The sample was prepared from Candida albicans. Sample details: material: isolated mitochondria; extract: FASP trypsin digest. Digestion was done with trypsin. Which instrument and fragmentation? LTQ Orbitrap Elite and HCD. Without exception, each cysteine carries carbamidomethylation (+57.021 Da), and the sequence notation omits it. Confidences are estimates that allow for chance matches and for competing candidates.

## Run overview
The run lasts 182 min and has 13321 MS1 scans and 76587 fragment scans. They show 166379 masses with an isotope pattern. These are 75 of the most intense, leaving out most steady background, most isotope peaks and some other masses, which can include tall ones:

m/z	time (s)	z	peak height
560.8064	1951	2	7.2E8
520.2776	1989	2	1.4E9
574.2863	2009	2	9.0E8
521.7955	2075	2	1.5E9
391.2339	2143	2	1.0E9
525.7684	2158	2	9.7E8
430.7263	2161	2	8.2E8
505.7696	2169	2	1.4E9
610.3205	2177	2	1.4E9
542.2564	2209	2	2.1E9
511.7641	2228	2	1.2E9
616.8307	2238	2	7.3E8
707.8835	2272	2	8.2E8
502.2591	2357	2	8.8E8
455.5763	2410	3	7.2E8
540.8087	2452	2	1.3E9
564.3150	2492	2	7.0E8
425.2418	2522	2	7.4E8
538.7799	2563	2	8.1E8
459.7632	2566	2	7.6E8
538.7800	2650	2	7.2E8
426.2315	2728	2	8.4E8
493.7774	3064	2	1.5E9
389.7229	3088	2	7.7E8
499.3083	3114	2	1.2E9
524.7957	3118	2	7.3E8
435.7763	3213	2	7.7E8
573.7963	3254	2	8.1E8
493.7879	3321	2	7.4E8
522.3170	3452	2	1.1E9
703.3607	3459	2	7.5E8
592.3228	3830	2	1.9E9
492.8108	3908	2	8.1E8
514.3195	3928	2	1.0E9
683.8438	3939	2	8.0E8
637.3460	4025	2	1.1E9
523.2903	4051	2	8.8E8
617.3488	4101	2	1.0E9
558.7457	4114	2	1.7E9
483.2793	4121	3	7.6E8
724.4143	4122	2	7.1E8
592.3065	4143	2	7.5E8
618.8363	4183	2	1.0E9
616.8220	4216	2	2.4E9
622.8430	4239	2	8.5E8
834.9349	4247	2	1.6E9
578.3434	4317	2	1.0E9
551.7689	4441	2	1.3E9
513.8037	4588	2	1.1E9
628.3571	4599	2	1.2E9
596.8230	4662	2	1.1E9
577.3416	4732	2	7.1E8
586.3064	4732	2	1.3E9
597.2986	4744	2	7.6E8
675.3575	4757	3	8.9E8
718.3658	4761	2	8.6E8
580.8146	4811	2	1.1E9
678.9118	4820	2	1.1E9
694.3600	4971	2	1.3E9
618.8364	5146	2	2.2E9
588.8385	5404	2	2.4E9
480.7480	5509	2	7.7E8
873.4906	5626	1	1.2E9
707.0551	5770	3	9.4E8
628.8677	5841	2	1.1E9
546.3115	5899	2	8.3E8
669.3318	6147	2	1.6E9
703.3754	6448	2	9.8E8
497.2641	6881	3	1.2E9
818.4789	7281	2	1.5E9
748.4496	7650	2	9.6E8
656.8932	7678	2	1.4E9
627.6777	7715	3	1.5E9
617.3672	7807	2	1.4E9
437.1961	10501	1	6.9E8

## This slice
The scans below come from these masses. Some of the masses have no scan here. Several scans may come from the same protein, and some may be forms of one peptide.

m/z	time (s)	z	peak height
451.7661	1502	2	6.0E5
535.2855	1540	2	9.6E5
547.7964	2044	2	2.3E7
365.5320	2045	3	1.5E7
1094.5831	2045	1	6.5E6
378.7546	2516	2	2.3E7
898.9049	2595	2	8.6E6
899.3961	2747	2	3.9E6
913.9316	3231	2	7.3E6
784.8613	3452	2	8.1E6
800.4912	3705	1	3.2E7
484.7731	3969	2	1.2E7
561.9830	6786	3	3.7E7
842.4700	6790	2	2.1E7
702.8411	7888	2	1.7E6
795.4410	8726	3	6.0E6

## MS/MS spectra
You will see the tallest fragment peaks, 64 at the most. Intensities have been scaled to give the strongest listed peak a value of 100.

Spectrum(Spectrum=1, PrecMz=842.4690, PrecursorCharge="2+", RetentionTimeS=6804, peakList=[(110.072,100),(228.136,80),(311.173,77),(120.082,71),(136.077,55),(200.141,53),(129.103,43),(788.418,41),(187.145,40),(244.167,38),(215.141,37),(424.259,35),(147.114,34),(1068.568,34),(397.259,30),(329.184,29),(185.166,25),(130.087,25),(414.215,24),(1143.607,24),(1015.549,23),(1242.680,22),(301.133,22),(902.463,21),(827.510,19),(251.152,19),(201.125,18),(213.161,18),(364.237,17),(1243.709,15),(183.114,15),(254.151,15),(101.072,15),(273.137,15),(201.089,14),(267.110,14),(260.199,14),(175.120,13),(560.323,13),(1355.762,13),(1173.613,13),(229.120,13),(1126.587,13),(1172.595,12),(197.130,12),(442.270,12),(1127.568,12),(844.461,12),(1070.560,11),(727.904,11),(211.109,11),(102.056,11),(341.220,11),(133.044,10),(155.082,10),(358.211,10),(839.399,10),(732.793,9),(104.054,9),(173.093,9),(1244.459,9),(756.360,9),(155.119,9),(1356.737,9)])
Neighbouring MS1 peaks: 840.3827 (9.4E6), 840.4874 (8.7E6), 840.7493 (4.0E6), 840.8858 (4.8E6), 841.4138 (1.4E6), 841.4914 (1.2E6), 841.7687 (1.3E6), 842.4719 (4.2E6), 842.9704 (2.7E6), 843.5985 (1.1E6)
Possible identities:
  NLTLVQLNPMYHIK, 0.99
From: Ftr2p (FTR2, A0A1D8PFV2)
Assignments: 110.072 = H immonium | 228.136 = b2 | 311.173 = b3-H2O | 136.077 = Y immonium | 200.141 = a2 | 129.103 = y1-H2O | 788.418 = y6 | 187.145 = int(LT-CO) | 215.141 = int(LT) | 424.259 = b4-H2O | 147.114 = y1 | 397.259 = y3 | 329.184 = b3 | 185.166 = int(LV-CO) | 130.087 = y1-NH3 | 414.215 = int(YHI) | 1143.607 = y9 | 1015.549 = y8 | 1242.680 = y10 | 301.133 = int(YH) | 902.463 = y7 | 251.152 = int(HI) | 213.161 = int(LV) | 101.072 = Q immonium | 273.137 = int(YH-CO) | 260.199 = y2 | 560.323 = y4 | 1355.762 = y11 | 1126.587 = y9-NH3 | 197.130 = int(LT-H2O) | 442.270 = b4 | 211.109 = b2-NH3 | 341.220 = int(LVQ) | 104.054 = M immonium

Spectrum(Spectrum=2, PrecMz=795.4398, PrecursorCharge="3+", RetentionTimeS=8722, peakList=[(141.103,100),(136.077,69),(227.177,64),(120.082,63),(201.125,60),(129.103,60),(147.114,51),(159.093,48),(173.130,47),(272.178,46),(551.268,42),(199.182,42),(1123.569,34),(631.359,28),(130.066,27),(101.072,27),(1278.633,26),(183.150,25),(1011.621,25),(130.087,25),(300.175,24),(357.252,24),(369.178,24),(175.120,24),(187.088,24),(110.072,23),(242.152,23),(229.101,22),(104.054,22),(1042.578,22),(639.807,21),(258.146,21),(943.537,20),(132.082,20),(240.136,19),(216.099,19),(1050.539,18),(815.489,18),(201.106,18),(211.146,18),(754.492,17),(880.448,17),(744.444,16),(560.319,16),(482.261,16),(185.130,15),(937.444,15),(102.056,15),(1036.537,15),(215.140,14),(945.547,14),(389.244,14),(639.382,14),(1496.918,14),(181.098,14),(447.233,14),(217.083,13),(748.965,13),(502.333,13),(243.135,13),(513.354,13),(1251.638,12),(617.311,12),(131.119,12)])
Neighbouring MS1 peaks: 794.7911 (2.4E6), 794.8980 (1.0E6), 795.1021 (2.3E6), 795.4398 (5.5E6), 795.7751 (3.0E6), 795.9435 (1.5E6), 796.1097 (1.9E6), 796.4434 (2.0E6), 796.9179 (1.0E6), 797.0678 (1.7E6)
Possible identities:
  LWTDENQPIFKPDIAIILEK selected as M+1, 0.90
From: Uncharacterized protein (CAALFM_C501710CA, A0A1D8PN78)
Assignments: 120.082 = F immonium | 129.103 = y1-H2O | 147.114 = y1 | 159.093 = W immonium | 272.178 = a2 | 101.072 = Q immonium | 1011.621 = y9 | 130.087 = y1-NH3 | 300.175 = b2 | 1042.578 = y18++ | 258.146 = y2-H2O | 102.056 = E immonium | 389.244 = y3 | 1496.918 = y13 | 748.965 = y13++ | 502.333 = y4

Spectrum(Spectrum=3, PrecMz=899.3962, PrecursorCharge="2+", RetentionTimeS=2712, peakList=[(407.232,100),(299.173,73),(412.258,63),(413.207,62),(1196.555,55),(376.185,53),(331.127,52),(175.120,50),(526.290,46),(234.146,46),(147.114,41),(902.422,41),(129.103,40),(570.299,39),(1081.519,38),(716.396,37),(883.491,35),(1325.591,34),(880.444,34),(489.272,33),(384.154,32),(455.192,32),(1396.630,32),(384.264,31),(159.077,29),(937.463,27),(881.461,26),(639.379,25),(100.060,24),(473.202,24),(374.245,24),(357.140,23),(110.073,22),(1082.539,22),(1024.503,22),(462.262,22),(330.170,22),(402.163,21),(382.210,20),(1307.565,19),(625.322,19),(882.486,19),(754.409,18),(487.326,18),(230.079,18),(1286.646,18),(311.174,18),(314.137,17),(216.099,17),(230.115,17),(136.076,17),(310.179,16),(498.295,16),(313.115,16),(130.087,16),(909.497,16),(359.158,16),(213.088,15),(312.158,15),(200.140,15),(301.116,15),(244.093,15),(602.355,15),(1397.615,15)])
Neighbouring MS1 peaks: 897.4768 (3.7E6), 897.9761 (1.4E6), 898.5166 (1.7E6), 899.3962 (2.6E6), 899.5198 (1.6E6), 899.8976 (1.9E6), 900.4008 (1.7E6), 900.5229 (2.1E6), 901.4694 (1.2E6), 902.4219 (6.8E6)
Possible identities:
  TGGDAAEN(+0.98)GSGPGTYDISK, 0.99
From: Ftr2p (FTR2, A0A1D8PFV2)
Assignments: 1196.555 = y12 | 331.127 = b4 | 234.146 = y2 | 147.114 = y1 | 129.103 = y1-H2O | 1081.519 = y11 | 1325.591 = y13 | 880.444 = y8 | 384.154 = b5-H2O | 455.192 = b6-H2O | 1396.630 = y14 | 159.077 = b2 | 937.463 = y9 | 473.202 = b6 | 1024.503 = y10 | 462.262 = y4 | 402.163 = b5 | 625.322 = y5 | 230.079 = int(GGD) | 216.099 = b3 | 136.076 = Y immonium | 313.115 = b4-H2O | 130.087 = y1-NH3 | 301.116 = int(GGDA) | 244.093 = int(GDA)

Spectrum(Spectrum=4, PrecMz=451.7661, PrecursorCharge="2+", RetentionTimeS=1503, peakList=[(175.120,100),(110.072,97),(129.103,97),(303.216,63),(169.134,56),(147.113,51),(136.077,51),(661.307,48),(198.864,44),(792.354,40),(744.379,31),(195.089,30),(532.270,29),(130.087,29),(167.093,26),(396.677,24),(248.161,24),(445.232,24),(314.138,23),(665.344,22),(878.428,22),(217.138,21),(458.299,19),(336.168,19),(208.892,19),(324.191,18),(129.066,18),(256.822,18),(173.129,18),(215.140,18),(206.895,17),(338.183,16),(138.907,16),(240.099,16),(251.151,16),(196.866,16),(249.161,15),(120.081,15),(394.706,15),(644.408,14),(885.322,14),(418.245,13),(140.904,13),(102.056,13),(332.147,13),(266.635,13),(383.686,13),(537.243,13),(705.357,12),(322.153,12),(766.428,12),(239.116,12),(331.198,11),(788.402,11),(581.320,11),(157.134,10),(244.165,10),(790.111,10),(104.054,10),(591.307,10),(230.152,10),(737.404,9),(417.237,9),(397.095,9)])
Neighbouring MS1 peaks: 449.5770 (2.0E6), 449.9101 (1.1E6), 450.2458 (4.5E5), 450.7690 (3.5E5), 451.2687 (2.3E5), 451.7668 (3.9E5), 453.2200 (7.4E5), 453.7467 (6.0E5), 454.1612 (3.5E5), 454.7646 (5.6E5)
Possible identities:
  HGHLPLTK, 0.75
  something unlisted, 0.25
From: Ftr2p (FTR2, A0A1D8PFV2), if the peptide is right
Assignments: 110.072 = H immonium | 129.103 = y1-H2O | 147.113 = y1 | 195.089 = b2 | 130.087 = y1-NH3 | 167.093 = a2 | 248.161 = y2 | 445.232 = b4 | 314.138 = b3-H2O | 458.299 = y4 | 332.147 = b3 | 230.152 = y2-H2O | 417.237 = a4

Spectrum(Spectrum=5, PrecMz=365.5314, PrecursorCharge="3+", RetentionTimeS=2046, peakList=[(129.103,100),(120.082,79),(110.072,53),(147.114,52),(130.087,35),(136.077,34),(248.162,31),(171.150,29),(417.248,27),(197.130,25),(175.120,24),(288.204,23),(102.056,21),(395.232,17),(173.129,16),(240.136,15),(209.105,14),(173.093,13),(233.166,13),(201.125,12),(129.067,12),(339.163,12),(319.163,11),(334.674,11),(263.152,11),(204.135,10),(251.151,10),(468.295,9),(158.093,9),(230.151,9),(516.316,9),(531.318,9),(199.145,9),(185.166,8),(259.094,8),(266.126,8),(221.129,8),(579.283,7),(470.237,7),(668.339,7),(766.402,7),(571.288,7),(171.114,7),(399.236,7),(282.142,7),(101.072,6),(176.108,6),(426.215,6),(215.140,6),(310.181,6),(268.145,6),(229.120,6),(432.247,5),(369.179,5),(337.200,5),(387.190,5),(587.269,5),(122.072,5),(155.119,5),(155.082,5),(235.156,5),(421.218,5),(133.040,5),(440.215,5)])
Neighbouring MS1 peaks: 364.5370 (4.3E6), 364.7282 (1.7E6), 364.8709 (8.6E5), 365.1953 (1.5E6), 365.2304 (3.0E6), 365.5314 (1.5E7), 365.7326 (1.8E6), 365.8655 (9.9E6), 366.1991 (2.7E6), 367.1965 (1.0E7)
Possible identities:
  AEKEELFTK, 0.99
From: Ftr2p (FTR2, A0A1D8PFV2)
Assignments: 129.103 = y1-H2O | 120.082 = F immonium | 147.114 = y1 | 130.087 = y1-NH3 | 248.162 = y2 | 102.056 = E immonium | 395.232 = y3 | 173.093 = a2 | 230.151 = y2-H2O | 766.402 = y6 | 310.181 = y5-H2O++ | 369.179 = int(EKE-H2O) | 387.190 = int(EKE) | 587.269 = b5 | 440.215 = b4-H2O

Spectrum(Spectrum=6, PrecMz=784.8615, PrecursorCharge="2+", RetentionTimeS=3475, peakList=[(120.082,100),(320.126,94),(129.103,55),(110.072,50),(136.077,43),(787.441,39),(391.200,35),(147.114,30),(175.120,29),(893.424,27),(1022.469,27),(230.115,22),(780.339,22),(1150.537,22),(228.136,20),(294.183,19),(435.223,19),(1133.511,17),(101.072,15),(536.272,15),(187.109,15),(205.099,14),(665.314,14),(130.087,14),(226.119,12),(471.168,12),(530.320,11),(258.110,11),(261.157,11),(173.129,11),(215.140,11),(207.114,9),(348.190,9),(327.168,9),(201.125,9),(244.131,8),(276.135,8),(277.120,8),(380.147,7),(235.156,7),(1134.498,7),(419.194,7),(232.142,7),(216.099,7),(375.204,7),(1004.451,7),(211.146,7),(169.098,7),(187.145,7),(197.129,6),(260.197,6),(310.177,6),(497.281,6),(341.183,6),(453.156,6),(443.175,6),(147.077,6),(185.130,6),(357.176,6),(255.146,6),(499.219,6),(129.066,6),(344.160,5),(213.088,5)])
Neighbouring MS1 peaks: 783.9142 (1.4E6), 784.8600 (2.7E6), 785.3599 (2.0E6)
Possible identities:
  FGDVQEIDETSSNK, 0.99
From: Ftr2p (FTR2, A0A1D8PFV2)
Assignments: 120.082 = F immonium | 320.126 = b3 | 129.103 = y1-H2O | 391.200 = a4 | 147.114 = y1 | 893.424 = y8 | 1022.469 = y9 | 230.115 = int(QE-CO) | 780.339 = y7 | 1150.537 = y10 | 228.136 = int(VQ) | 435.223 = y4 | 1133.511 = y10-NH3 | 101.072 = Q immonium | 536.272 = y5 | 205.099 = b2 | 665.314 = y6 | 130.087 = y1-NH3 | 258.110 = int(QE) | 261.157 = y2 | 348.190 = y3 | 244.131 = y2-NH3 | 1134.498 = b10 | 419.194 = b4 | 1004.451 = y9-H2O | 357.176 = int(VQE)

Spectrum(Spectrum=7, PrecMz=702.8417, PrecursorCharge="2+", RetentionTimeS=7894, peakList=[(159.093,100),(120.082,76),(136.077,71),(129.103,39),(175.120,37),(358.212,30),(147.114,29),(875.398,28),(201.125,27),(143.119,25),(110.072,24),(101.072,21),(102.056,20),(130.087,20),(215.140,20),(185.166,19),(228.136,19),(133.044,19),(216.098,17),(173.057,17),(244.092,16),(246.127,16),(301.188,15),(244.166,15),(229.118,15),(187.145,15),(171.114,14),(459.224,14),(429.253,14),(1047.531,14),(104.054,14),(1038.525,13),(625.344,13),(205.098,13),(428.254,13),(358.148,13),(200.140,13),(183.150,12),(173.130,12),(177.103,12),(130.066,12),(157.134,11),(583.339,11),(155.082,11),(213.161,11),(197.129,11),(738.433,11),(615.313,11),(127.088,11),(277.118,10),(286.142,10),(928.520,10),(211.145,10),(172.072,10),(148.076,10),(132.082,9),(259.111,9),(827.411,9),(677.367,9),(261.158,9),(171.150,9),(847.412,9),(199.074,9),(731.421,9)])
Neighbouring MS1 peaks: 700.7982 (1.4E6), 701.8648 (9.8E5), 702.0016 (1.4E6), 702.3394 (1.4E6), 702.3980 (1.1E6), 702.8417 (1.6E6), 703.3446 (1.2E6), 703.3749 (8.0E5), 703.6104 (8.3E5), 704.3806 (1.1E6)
Possible identities:
  NGWWENFIGPGK, 0.90
From: AB hydrolase-1 domain-containing protein (CAALFM_C111610CA, A0A1D8PFA3)
Assignments: 159.093 = W immonium | 120.082 = F immonium | 129.103 = y1-H2O | 358.212 = y4 | 147.114 = y1 | 102.056 = E immonium | 130.087 = y1-NH3 | 301.188 = y3 | 1047.531 = y9 | 358.148 = b3 | 172.072 = b2

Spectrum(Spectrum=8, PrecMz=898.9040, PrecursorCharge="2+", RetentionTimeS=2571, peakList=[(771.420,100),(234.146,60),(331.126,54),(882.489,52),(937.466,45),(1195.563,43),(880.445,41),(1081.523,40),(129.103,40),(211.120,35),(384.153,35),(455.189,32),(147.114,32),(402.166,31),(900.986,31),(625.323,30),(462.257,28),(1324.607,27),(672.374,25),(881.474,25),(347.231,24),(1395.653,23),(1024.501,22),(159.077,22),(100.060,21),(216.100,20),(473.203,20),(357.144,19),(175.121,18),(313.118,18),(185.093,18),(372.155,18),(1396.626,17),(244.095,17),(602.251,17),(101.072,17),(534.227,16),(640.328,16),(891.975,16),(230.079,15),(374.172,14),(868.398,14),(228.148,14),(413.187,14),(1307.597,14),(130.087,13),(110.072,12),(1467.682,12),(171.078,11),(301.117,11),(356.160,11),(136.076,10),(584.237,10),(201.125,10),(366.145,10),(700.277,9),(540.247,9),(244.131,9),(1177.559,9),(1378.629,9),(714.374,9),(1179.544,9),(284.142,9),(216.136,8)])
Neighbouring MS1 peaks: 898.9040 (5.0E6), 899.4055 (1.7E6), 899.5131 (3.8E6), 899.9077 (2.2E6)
Relative to scan 3, this peptide measures about 0.98 Da lighter. Shared peaks include that scan's y1, y2, y4, y5, y8, y9, y10 and y11. Moved by the same mass: scan 3's y12 to 1195.563, y13 to 1324.607, y14 to 1395.653.
Possible identities:
  TGGDAAENGSGPGTYDISK, 0.99
From: Ftr2p (FTR2, A0A1D8PFV2)
Assignments: 234.146 = y2 | 331.126 = b4 | 937.466 = y9 | 1195.563 = y12 | 880.445 = y8 | 1081.523 = y11 | 129.103 = y1-H2O | 384.153 = b5-H2O | 455.189 = b6-H2O | 147.114 = y1 | 402.166 = b5 | 625.323 = y5 | 462.257 = y4 | 1324.607 = y13 | 347.231 = y3 | 1395.653 = y14 | 1024.501 = y10 | 159.077 = b2 | 216.100 = b3 | 473.203 = b6 | 313.118 = b4-H2O | 372.155 = int(AENG) | 244.095 = int(EN) | 602.251 = b7 | 230.079 = int(GGD) | 374.172 = a5 | 1307.597 = y13-NH3 | 130.087 = y1-NH3 | 301.117 = int(ENG) | 136.076 = Y immonium | 584.237 = b7-H2O | 201.125 = int(IS) | 1177.559 = y12-H2O | 1378.629 = y14-NH3 | 216.136 = y2-H2O

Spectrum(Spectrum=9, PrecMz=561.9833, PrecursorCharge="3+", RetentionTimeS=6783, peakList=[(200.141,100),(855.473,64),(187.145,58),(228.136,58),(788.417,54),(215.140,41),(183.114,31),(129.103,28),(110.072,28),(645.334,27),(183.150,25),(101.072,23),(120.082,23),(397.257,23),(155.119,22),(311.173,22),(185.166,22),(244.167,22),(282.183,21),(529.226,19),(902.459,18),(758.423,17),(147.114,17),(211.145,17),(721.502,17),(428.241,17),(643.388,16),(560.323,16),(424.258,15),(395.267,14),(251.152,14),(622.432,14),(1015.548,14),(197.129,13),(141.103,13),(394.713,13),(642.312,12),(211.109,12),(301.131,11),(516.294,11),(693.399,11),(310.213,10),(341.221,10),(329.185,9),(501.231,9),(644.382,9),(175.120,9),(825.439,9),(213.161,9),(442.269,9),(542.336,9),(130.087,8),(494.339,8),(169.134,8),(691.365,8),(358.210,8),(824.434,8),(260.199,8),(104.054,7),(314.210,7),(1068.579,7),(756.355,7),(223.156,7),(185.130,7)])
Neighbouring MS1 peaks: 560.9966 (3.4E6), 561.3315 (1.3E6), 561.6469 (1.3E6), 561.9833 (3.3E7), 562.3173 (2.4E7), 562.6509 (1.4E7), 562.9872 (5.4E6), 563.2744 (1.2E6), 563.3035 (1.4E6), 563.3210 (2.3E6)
The same neutral mass as scan 1, at another charge and at about the same time. Shared peaks include that scan's b4, y1, y2, y3, y4, y6, y7 and y8.
Possible identities:
  NLTLVQLNPMYHIK, 0.99
From: Ftr2p (FTR2, A0A1D8PFV2)
Assignments: 200.141 = a2 | 228.136 = b2 | 788.417 = y6 | 129.103 = y1-H2O | 110.072 = H immonium | 101.072 = Q immonium | 397.257 = y3 | 311.173 = b3-H2O | 529.226 = int(PMYH) | 902.459 = y7 | 147.114 = y1 | 560.323 = y4 | 424.258 = b4-H2O | 1015.548 = y8 | 394.713 = y6++ | 642.312 = int(PMYHI) | 211.109 = b2-NH3 | 341.221 = int(LVQ) | 329.185 = b3 | 442.269 = b4 | 130.087 = y1-NH3 | 691.365 = y5 | 260.199 = y2 | 104.054 = M immonium | 314.210 = int(TLV)

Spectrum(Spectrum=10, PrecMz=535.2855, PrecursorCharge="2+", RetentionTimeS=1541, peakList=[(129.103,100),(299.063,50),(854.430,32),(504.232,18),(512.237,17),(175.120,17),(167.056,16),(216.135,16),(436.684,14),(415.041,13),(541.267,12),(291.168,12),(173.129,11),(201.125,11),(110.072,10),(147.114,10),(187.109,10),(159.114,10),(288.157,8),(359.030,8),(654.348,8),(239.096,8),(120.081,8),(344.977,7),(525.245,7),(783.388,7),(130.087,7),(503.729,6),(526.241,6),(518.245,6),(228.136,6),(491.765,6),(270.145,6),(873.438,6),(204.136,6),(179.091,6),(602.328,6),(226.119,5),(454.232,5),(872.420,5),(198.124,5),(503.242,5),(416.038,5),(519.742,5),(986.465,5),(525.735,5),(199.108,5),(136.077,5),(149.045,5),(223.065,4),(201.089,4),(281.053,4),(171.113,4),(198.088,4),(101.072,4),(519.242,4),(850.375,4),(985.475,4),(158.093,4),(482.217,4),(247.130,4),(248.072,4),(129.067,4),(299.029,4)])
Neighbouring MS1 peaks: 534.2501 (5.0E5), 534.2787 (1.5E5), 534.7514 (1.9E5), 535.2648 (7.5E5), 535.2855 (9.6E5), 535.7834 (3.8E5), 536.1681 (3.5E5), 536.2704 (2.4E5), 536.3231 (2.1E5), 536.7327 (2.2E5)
Possible identities:
  SKAELSYSGK, 0.90
From: AB hydrolase-1 domain-containing protein (CAALFM_C111610CA, A0A1D8PFA3)
Assignments: 129.103 = y1-H2O | 854.430 = y8 | 216.135 = b2 | 541.267 = y5 | 291.168 = y3 | 147.114 = y1 | 187.109 = y2-NH3 | 654.348 = y6 | 783.388 = y7 | 130.087 = y1-NH3 | 491.765 = y9++ | 270.145 = b3-NH3 | 204.136 = y2 | 454.232 = y4 | 198.124 = b2-H2O | 199.108 = b2-NH3 | 136.077 = Y immonium

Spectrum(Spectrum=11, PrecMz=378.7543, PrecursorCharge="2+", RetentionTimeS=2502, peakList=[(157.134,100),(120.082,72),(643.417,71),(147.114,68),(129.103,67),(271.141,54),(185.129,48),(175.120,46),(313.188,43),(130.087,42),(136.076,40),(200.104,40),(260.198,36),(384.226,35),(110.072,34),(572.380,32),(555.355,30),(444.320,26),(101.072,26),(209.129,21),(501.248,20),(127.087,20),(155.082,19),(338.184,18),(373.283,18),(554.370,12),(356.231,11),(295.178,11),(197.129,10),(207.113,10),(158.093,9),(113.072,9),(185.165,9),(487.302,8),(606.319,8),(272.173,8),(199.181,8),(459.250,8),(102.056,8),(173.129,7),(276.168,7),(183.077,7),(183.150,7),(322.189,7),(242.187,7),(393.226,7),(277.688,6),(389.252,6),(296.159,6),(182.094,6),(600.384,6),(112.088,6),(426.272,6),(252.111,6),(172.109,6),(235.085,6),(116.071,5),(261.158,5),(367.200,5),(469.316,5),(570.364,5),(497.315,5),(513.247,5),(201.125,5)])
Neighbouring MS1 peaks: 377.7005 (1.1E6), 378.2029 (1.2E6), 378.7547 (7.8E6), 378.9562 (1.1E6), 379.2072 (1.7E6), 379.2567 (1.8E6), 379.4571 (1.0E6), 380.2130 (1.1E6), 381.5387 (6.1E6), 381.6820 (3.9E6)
Possible identities:
  LAQALIK, 0.99
From: Ftr2p (FTR2, A0A1D8PFV2)
Assignments: 157.134 = a2 | 643.417 = y6 | 147.114 = y1 | 129.103 = y1-H2O | 271.141 = int(AQA) | 185.129 = b2 | 313.188 = b3 | 130.087 = y1-NH3 | 200.104 = int(AQ) | 260.198 = y2 | 384.226 = b4 | 572.380 = y5 | 555.355 = y5-NH3 | 444.320 = y4 | 101.072 = Q immonium | 373.283 = y3 | 356.231 = a4 | 295.178 = b3-H2O | 242.187 = y2-H2O | 296.159 = b3-NH3 | 426.272 = int(QALI) | 172.109 = int(AQ-CO) | 367.200 = b4-NH3 | 469.316 = a5 | 497.315 = b5

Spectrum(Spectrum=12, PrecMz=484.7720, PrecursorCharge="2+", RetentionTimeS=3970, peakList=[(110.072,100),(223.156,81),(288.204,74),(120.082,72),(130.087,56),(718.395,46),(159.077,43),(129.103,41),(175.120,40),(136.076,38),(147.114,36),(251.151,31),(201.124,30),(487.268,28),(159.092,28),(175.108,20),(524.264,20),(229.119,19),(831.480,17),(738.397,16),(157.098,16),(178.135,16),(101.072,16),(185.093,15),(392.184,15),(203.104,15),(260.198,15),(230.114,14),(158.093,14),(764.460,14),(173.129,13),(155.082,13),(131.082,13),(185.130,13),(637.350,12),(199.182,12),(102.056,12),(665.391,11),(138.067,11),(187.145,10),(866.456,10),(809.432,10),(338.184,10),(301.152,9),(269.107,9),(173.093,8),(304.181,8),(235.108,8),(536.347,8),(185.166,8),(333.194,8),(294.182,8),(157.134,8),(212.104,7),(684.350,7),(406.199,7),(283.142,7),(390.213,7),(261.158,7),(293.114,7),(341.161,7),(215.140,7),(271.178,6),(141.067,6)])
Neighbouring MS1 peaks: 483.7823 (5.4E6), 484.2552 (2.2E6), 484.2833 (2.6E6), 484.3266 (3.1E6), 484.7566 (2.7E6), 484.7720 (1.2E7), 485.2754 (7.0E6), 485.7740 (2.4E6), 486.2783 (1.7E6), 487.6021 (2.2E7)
Possible identities:
  HIAIMDLR, 0.98
From: Uncharacterized protein (CAALFM_C501710CA, A0A1D8PN78)
Assignments: 110.072 = H immonium | 223.156 = a2 | 288.204 = y2 | 718.395 = y6 | 175.120 = y1 | 251.151 = b2 | 831.480 = y7 | 158.093 = y1-NH3 | 304.181 = b3-H2O | 271.178 = y2-NH3

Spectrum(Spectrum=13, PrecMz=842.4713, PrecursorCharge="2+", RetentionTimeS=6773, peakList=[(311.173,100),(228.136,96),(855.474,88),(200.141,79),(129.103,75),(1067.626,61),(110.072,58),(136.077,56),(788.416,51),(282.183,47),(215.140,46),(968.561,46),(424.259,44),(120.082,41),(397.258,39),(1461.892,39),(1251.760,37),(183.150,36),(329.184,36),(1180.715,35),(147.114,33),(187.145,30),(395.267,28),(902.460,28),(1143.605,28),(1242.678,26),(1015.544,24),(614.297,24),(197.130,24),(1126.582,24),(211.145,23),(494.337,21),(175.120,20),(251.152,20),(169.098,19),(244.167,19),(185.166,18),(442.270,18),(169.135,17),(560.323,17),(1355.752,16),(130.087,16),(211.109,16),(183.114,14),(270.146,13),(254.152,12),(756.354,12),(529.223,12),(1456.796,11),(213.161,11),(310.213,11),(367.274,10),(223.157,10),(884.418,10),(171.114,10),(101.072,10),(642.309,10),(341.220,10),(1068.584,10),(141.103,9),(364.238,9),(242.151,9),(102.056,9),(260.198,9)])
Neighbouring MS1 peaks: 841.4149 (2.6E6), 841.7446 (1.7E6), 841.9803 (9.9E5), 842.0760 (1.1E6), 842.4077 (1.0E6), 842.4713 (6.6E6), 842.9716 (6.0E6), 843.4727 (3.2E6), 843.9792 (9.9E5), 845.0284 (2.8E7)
The same neutral mass as scan 9, in a different charge state and at about the same time. The peaks in common include scan 9's b4, y1, y2, y3, y4, y6, y7 and y8.
Possible identities:
  NLTLVQLNPMYHIK, 0.99
From: Ftr2p (FTR2, A0A1D8PFV2)
Assignments: 311.173 = b3-H2O | 228.136 = b2 | 200.141 = a2 | 129.103 = y1-H2O | 110.072 = H immonium | 136.077 = Y immonium | 788.416 = y6 | 215.140 = int(LT) | 424.259 = b4-H2O | 397.258 = y3 | 329.184 = b3 | 147.114 = y1 | 187.145 = int(LT-CO) | 902.460 = y7 | 1143.605 = y9 | 1242.678 = y10 | 1015.544 = y8 | 197.130 = int(LT-H2O) | 1126.582 = y9-NH3 | 251.152 = int(HI) | 185.166 = int(LV-CO) | 442.270 = b4 | 560.323 = y4 | 1355.752 = y11 | 130.087 = y1-NH3 | 211.109 = b2-NH3 | 529.223 = int(PMYH) | 1456.796 = y12 | 213.161 = int(LV) | 223.157 = int(HI-CO) | 101.072 = Q immonium | 642.309 = int(PMYHI) | 341.220 = int(LVQ) | 242.151 = int(QL) | 260.198 = y2

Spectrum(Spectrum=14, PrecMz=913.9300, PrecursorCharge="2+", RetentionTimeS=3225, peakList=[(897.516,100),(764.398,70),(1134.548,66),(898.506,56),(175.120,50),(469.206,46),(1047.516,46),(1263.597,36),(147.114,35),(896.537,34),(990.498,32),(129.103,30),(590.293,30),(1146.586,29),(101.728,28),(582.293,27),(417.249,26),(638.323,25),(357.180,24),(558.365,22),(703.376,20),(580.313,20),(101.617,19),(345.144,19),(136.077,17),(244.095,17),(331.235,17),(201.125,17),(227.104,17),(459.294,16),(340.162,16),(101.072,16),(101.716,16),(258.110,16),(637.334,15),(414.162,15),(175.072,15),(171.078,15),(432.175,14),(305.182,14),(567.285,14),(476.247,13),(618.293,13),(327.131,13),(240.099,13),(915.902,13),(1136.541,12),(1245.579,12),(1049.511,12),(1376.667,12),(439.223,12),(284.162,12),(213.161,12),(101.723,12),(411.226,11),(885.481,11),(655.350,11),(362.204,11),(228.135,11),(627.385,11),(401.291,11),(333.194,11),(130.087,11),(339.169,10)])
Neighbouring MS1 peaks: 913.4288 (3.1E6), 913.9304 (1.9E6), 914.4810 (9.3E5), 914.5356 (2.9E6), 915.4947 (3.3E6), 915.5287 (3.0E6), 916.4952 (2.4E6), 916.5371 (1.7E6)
Possible identities:
  SSSTSLESGPEPSYGNVK selected as M+1, 0.99
From: AB hydrolase-1 domain-containing protein (CAALFM_C111610CA, A0A1D8PFA3)
Assignments: 764.398 = y7 | 1134.548 = y11 | 1047.516 = y10 | 1263.597 = y12 | 147.114 = y1 | 990.498 = y9 | 129.103 = y1-H2O | 417.249 = y4 | 580.313 = y5 | 345.144 = b4-H2O | 136.077 = Y immonium | 244.095 = b3-H2O | 175.072 = b2 | 432.175 = b5-H2O | 618.293 = int(PSYGNV) | 1245.579 = y12-H2O | 1376.667 = y13 | 130.087 = y1-NH3

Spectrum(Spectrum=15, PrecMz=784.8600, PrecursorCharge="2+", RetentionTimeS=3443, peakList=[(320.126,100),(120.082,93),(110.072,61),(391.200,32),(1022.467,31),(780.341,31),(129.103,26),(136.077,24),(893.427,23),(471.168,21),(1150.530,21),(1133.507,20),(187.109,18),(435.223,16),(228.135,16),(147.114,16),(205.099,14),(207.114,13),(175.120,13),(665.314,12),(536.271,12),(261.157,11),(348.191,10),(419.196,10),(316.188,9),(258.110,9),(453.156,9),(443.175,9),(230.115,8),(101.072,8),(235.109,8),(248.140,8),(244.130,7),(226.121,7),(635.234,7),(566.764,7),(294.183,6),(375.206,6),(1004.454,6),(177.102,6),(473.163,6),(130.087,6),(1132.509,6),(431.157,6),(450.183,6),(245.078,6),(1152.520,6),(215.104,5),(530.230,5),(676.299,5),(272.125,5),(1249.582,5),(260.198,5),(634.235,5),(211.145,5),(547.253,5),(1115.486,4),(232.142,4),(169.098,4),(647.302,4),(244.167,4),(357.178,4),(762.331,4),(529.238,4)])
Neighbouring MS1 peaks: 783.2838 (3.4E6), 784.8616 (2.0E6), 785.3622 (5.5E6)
Same precursor as scan 6. Shared peaks include that scan's y3, y4, y5, y6, y7, y8, y9 and y10.
Possible identities:
  FGDVQEIDETSSNK, 0.99
From: Ftr2p (FTR2, A0A1D8PFV2)
Assignments: 320.126 = b3 | 120.082 = F immonium | 391.200 = a4 | 1022.467 = y9 | 780.341 = y7 | 129.103 = y1-H2O | 893.427 = y8 | 1150.530 = y10 | 1133.507 = y10-NH3 | 187.109 = int(DV-CO) | 435.223 = y4 | 228.135 = int(VQ) | 147.114 = y1 | 205.099 = b2 | 665.314 = y6 | 536.271 = y5 | 261.157 = y2 | 348.191 = y3 | 419.196 = b4 | 258.110 = int(QE) | 230.115 = int(QE-CO) | 101.072 = Q immonium | 244.130 = y2-NH3 | 566.764 = y10-H2O++ | 1004.454 = y9-H2O | 177.102 = a2 | 130.087 = y1-NH3 | 1132.509 = y10-H2O | 245.078 = int(DE) | 215.104 = int(DV) | 530.230 = b5-NH3 | 676.299 = b6 | 272.125 = int(GDV) | 547.253 = b5 | 647.302 = y6-H2O | 357.178 = int(VQE) | 762.331 = y7-H2O | 529.238 = b5-H2O

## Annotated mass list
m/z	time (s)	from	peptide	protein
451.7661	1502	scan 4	HGHLPLTK (uncertain)	FTR2, if the peptide is right
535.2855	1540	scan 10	SKAELSYSGK	AB hydrolase-1 domain-containing protein (A0A1D8PFA3)
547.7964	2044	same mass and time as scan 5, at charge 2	AEKEELFTK	FTR2
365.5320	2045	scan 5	AEKEELFTK	FTR2
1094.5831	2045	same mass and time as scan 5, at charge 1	AEKEELFTK	FTR2
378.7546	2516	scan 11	LAQALIK	FTR2
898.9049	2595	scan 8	TGGDAAENGSGPGTYDISK	FTR2
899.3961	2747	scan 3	TGGDAAEN(+0.98)GSGPGTYDISK	FTR2
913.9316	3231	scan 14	SSSTSLESGPEPSYGNVK selected as M+1	AB hydrolase-1 domain-containing protein (A0A1D8PFA3)
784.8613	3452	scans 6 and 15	FGDVQEIDETSSNK	FTR2
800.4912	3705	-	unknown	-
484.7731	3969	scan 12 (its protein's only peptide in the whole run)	HIAIMDLR	Uncharacterized protein (A0A1D8PN78) (rests on one peptide)
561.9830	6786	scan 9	NLTLVQLNPMYHIK	FTR2
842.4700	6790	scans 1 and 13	NLTLVQLNPMYHIK	FTR2
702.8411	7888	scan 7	NGWWENFIGPGK	AB hydrolase-1 domain-containing protein (A0A1D8PFA3)
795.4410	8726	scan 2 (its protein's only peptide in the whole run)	LWTDENQPIFKPDIAIILEK selected as M+1	Uncharacterized protein (A0A1D8PN78) (rests on one peptide)

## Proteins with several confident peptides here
- Scans 1, 3, 5, 6, 8, 9, 11, 13 and 15: 5 peptides of Ftr2p (FTR2, A0A1D8PFV2). These scans cover residues 122-128, 241-259, 324-337, 347-355 and 361-374 of its 382 residues. Scan 4 may belong here too.
- Scans 2 and 12: 2 peptides of Uncharacterized protein (CAALFM_C501710CA, A0A1D8PN78). These scans cover residues 348-367 and 560-567 of its 738 residues.
- Scans 7, 10 and 14: 3 peptides of AB hydrolase-1 domain-containing protein (CAALFM_C111610CA, A0A1D8PFA3). These scans cover residues 75-92, 154-165 and 386-395 of its 506 residues.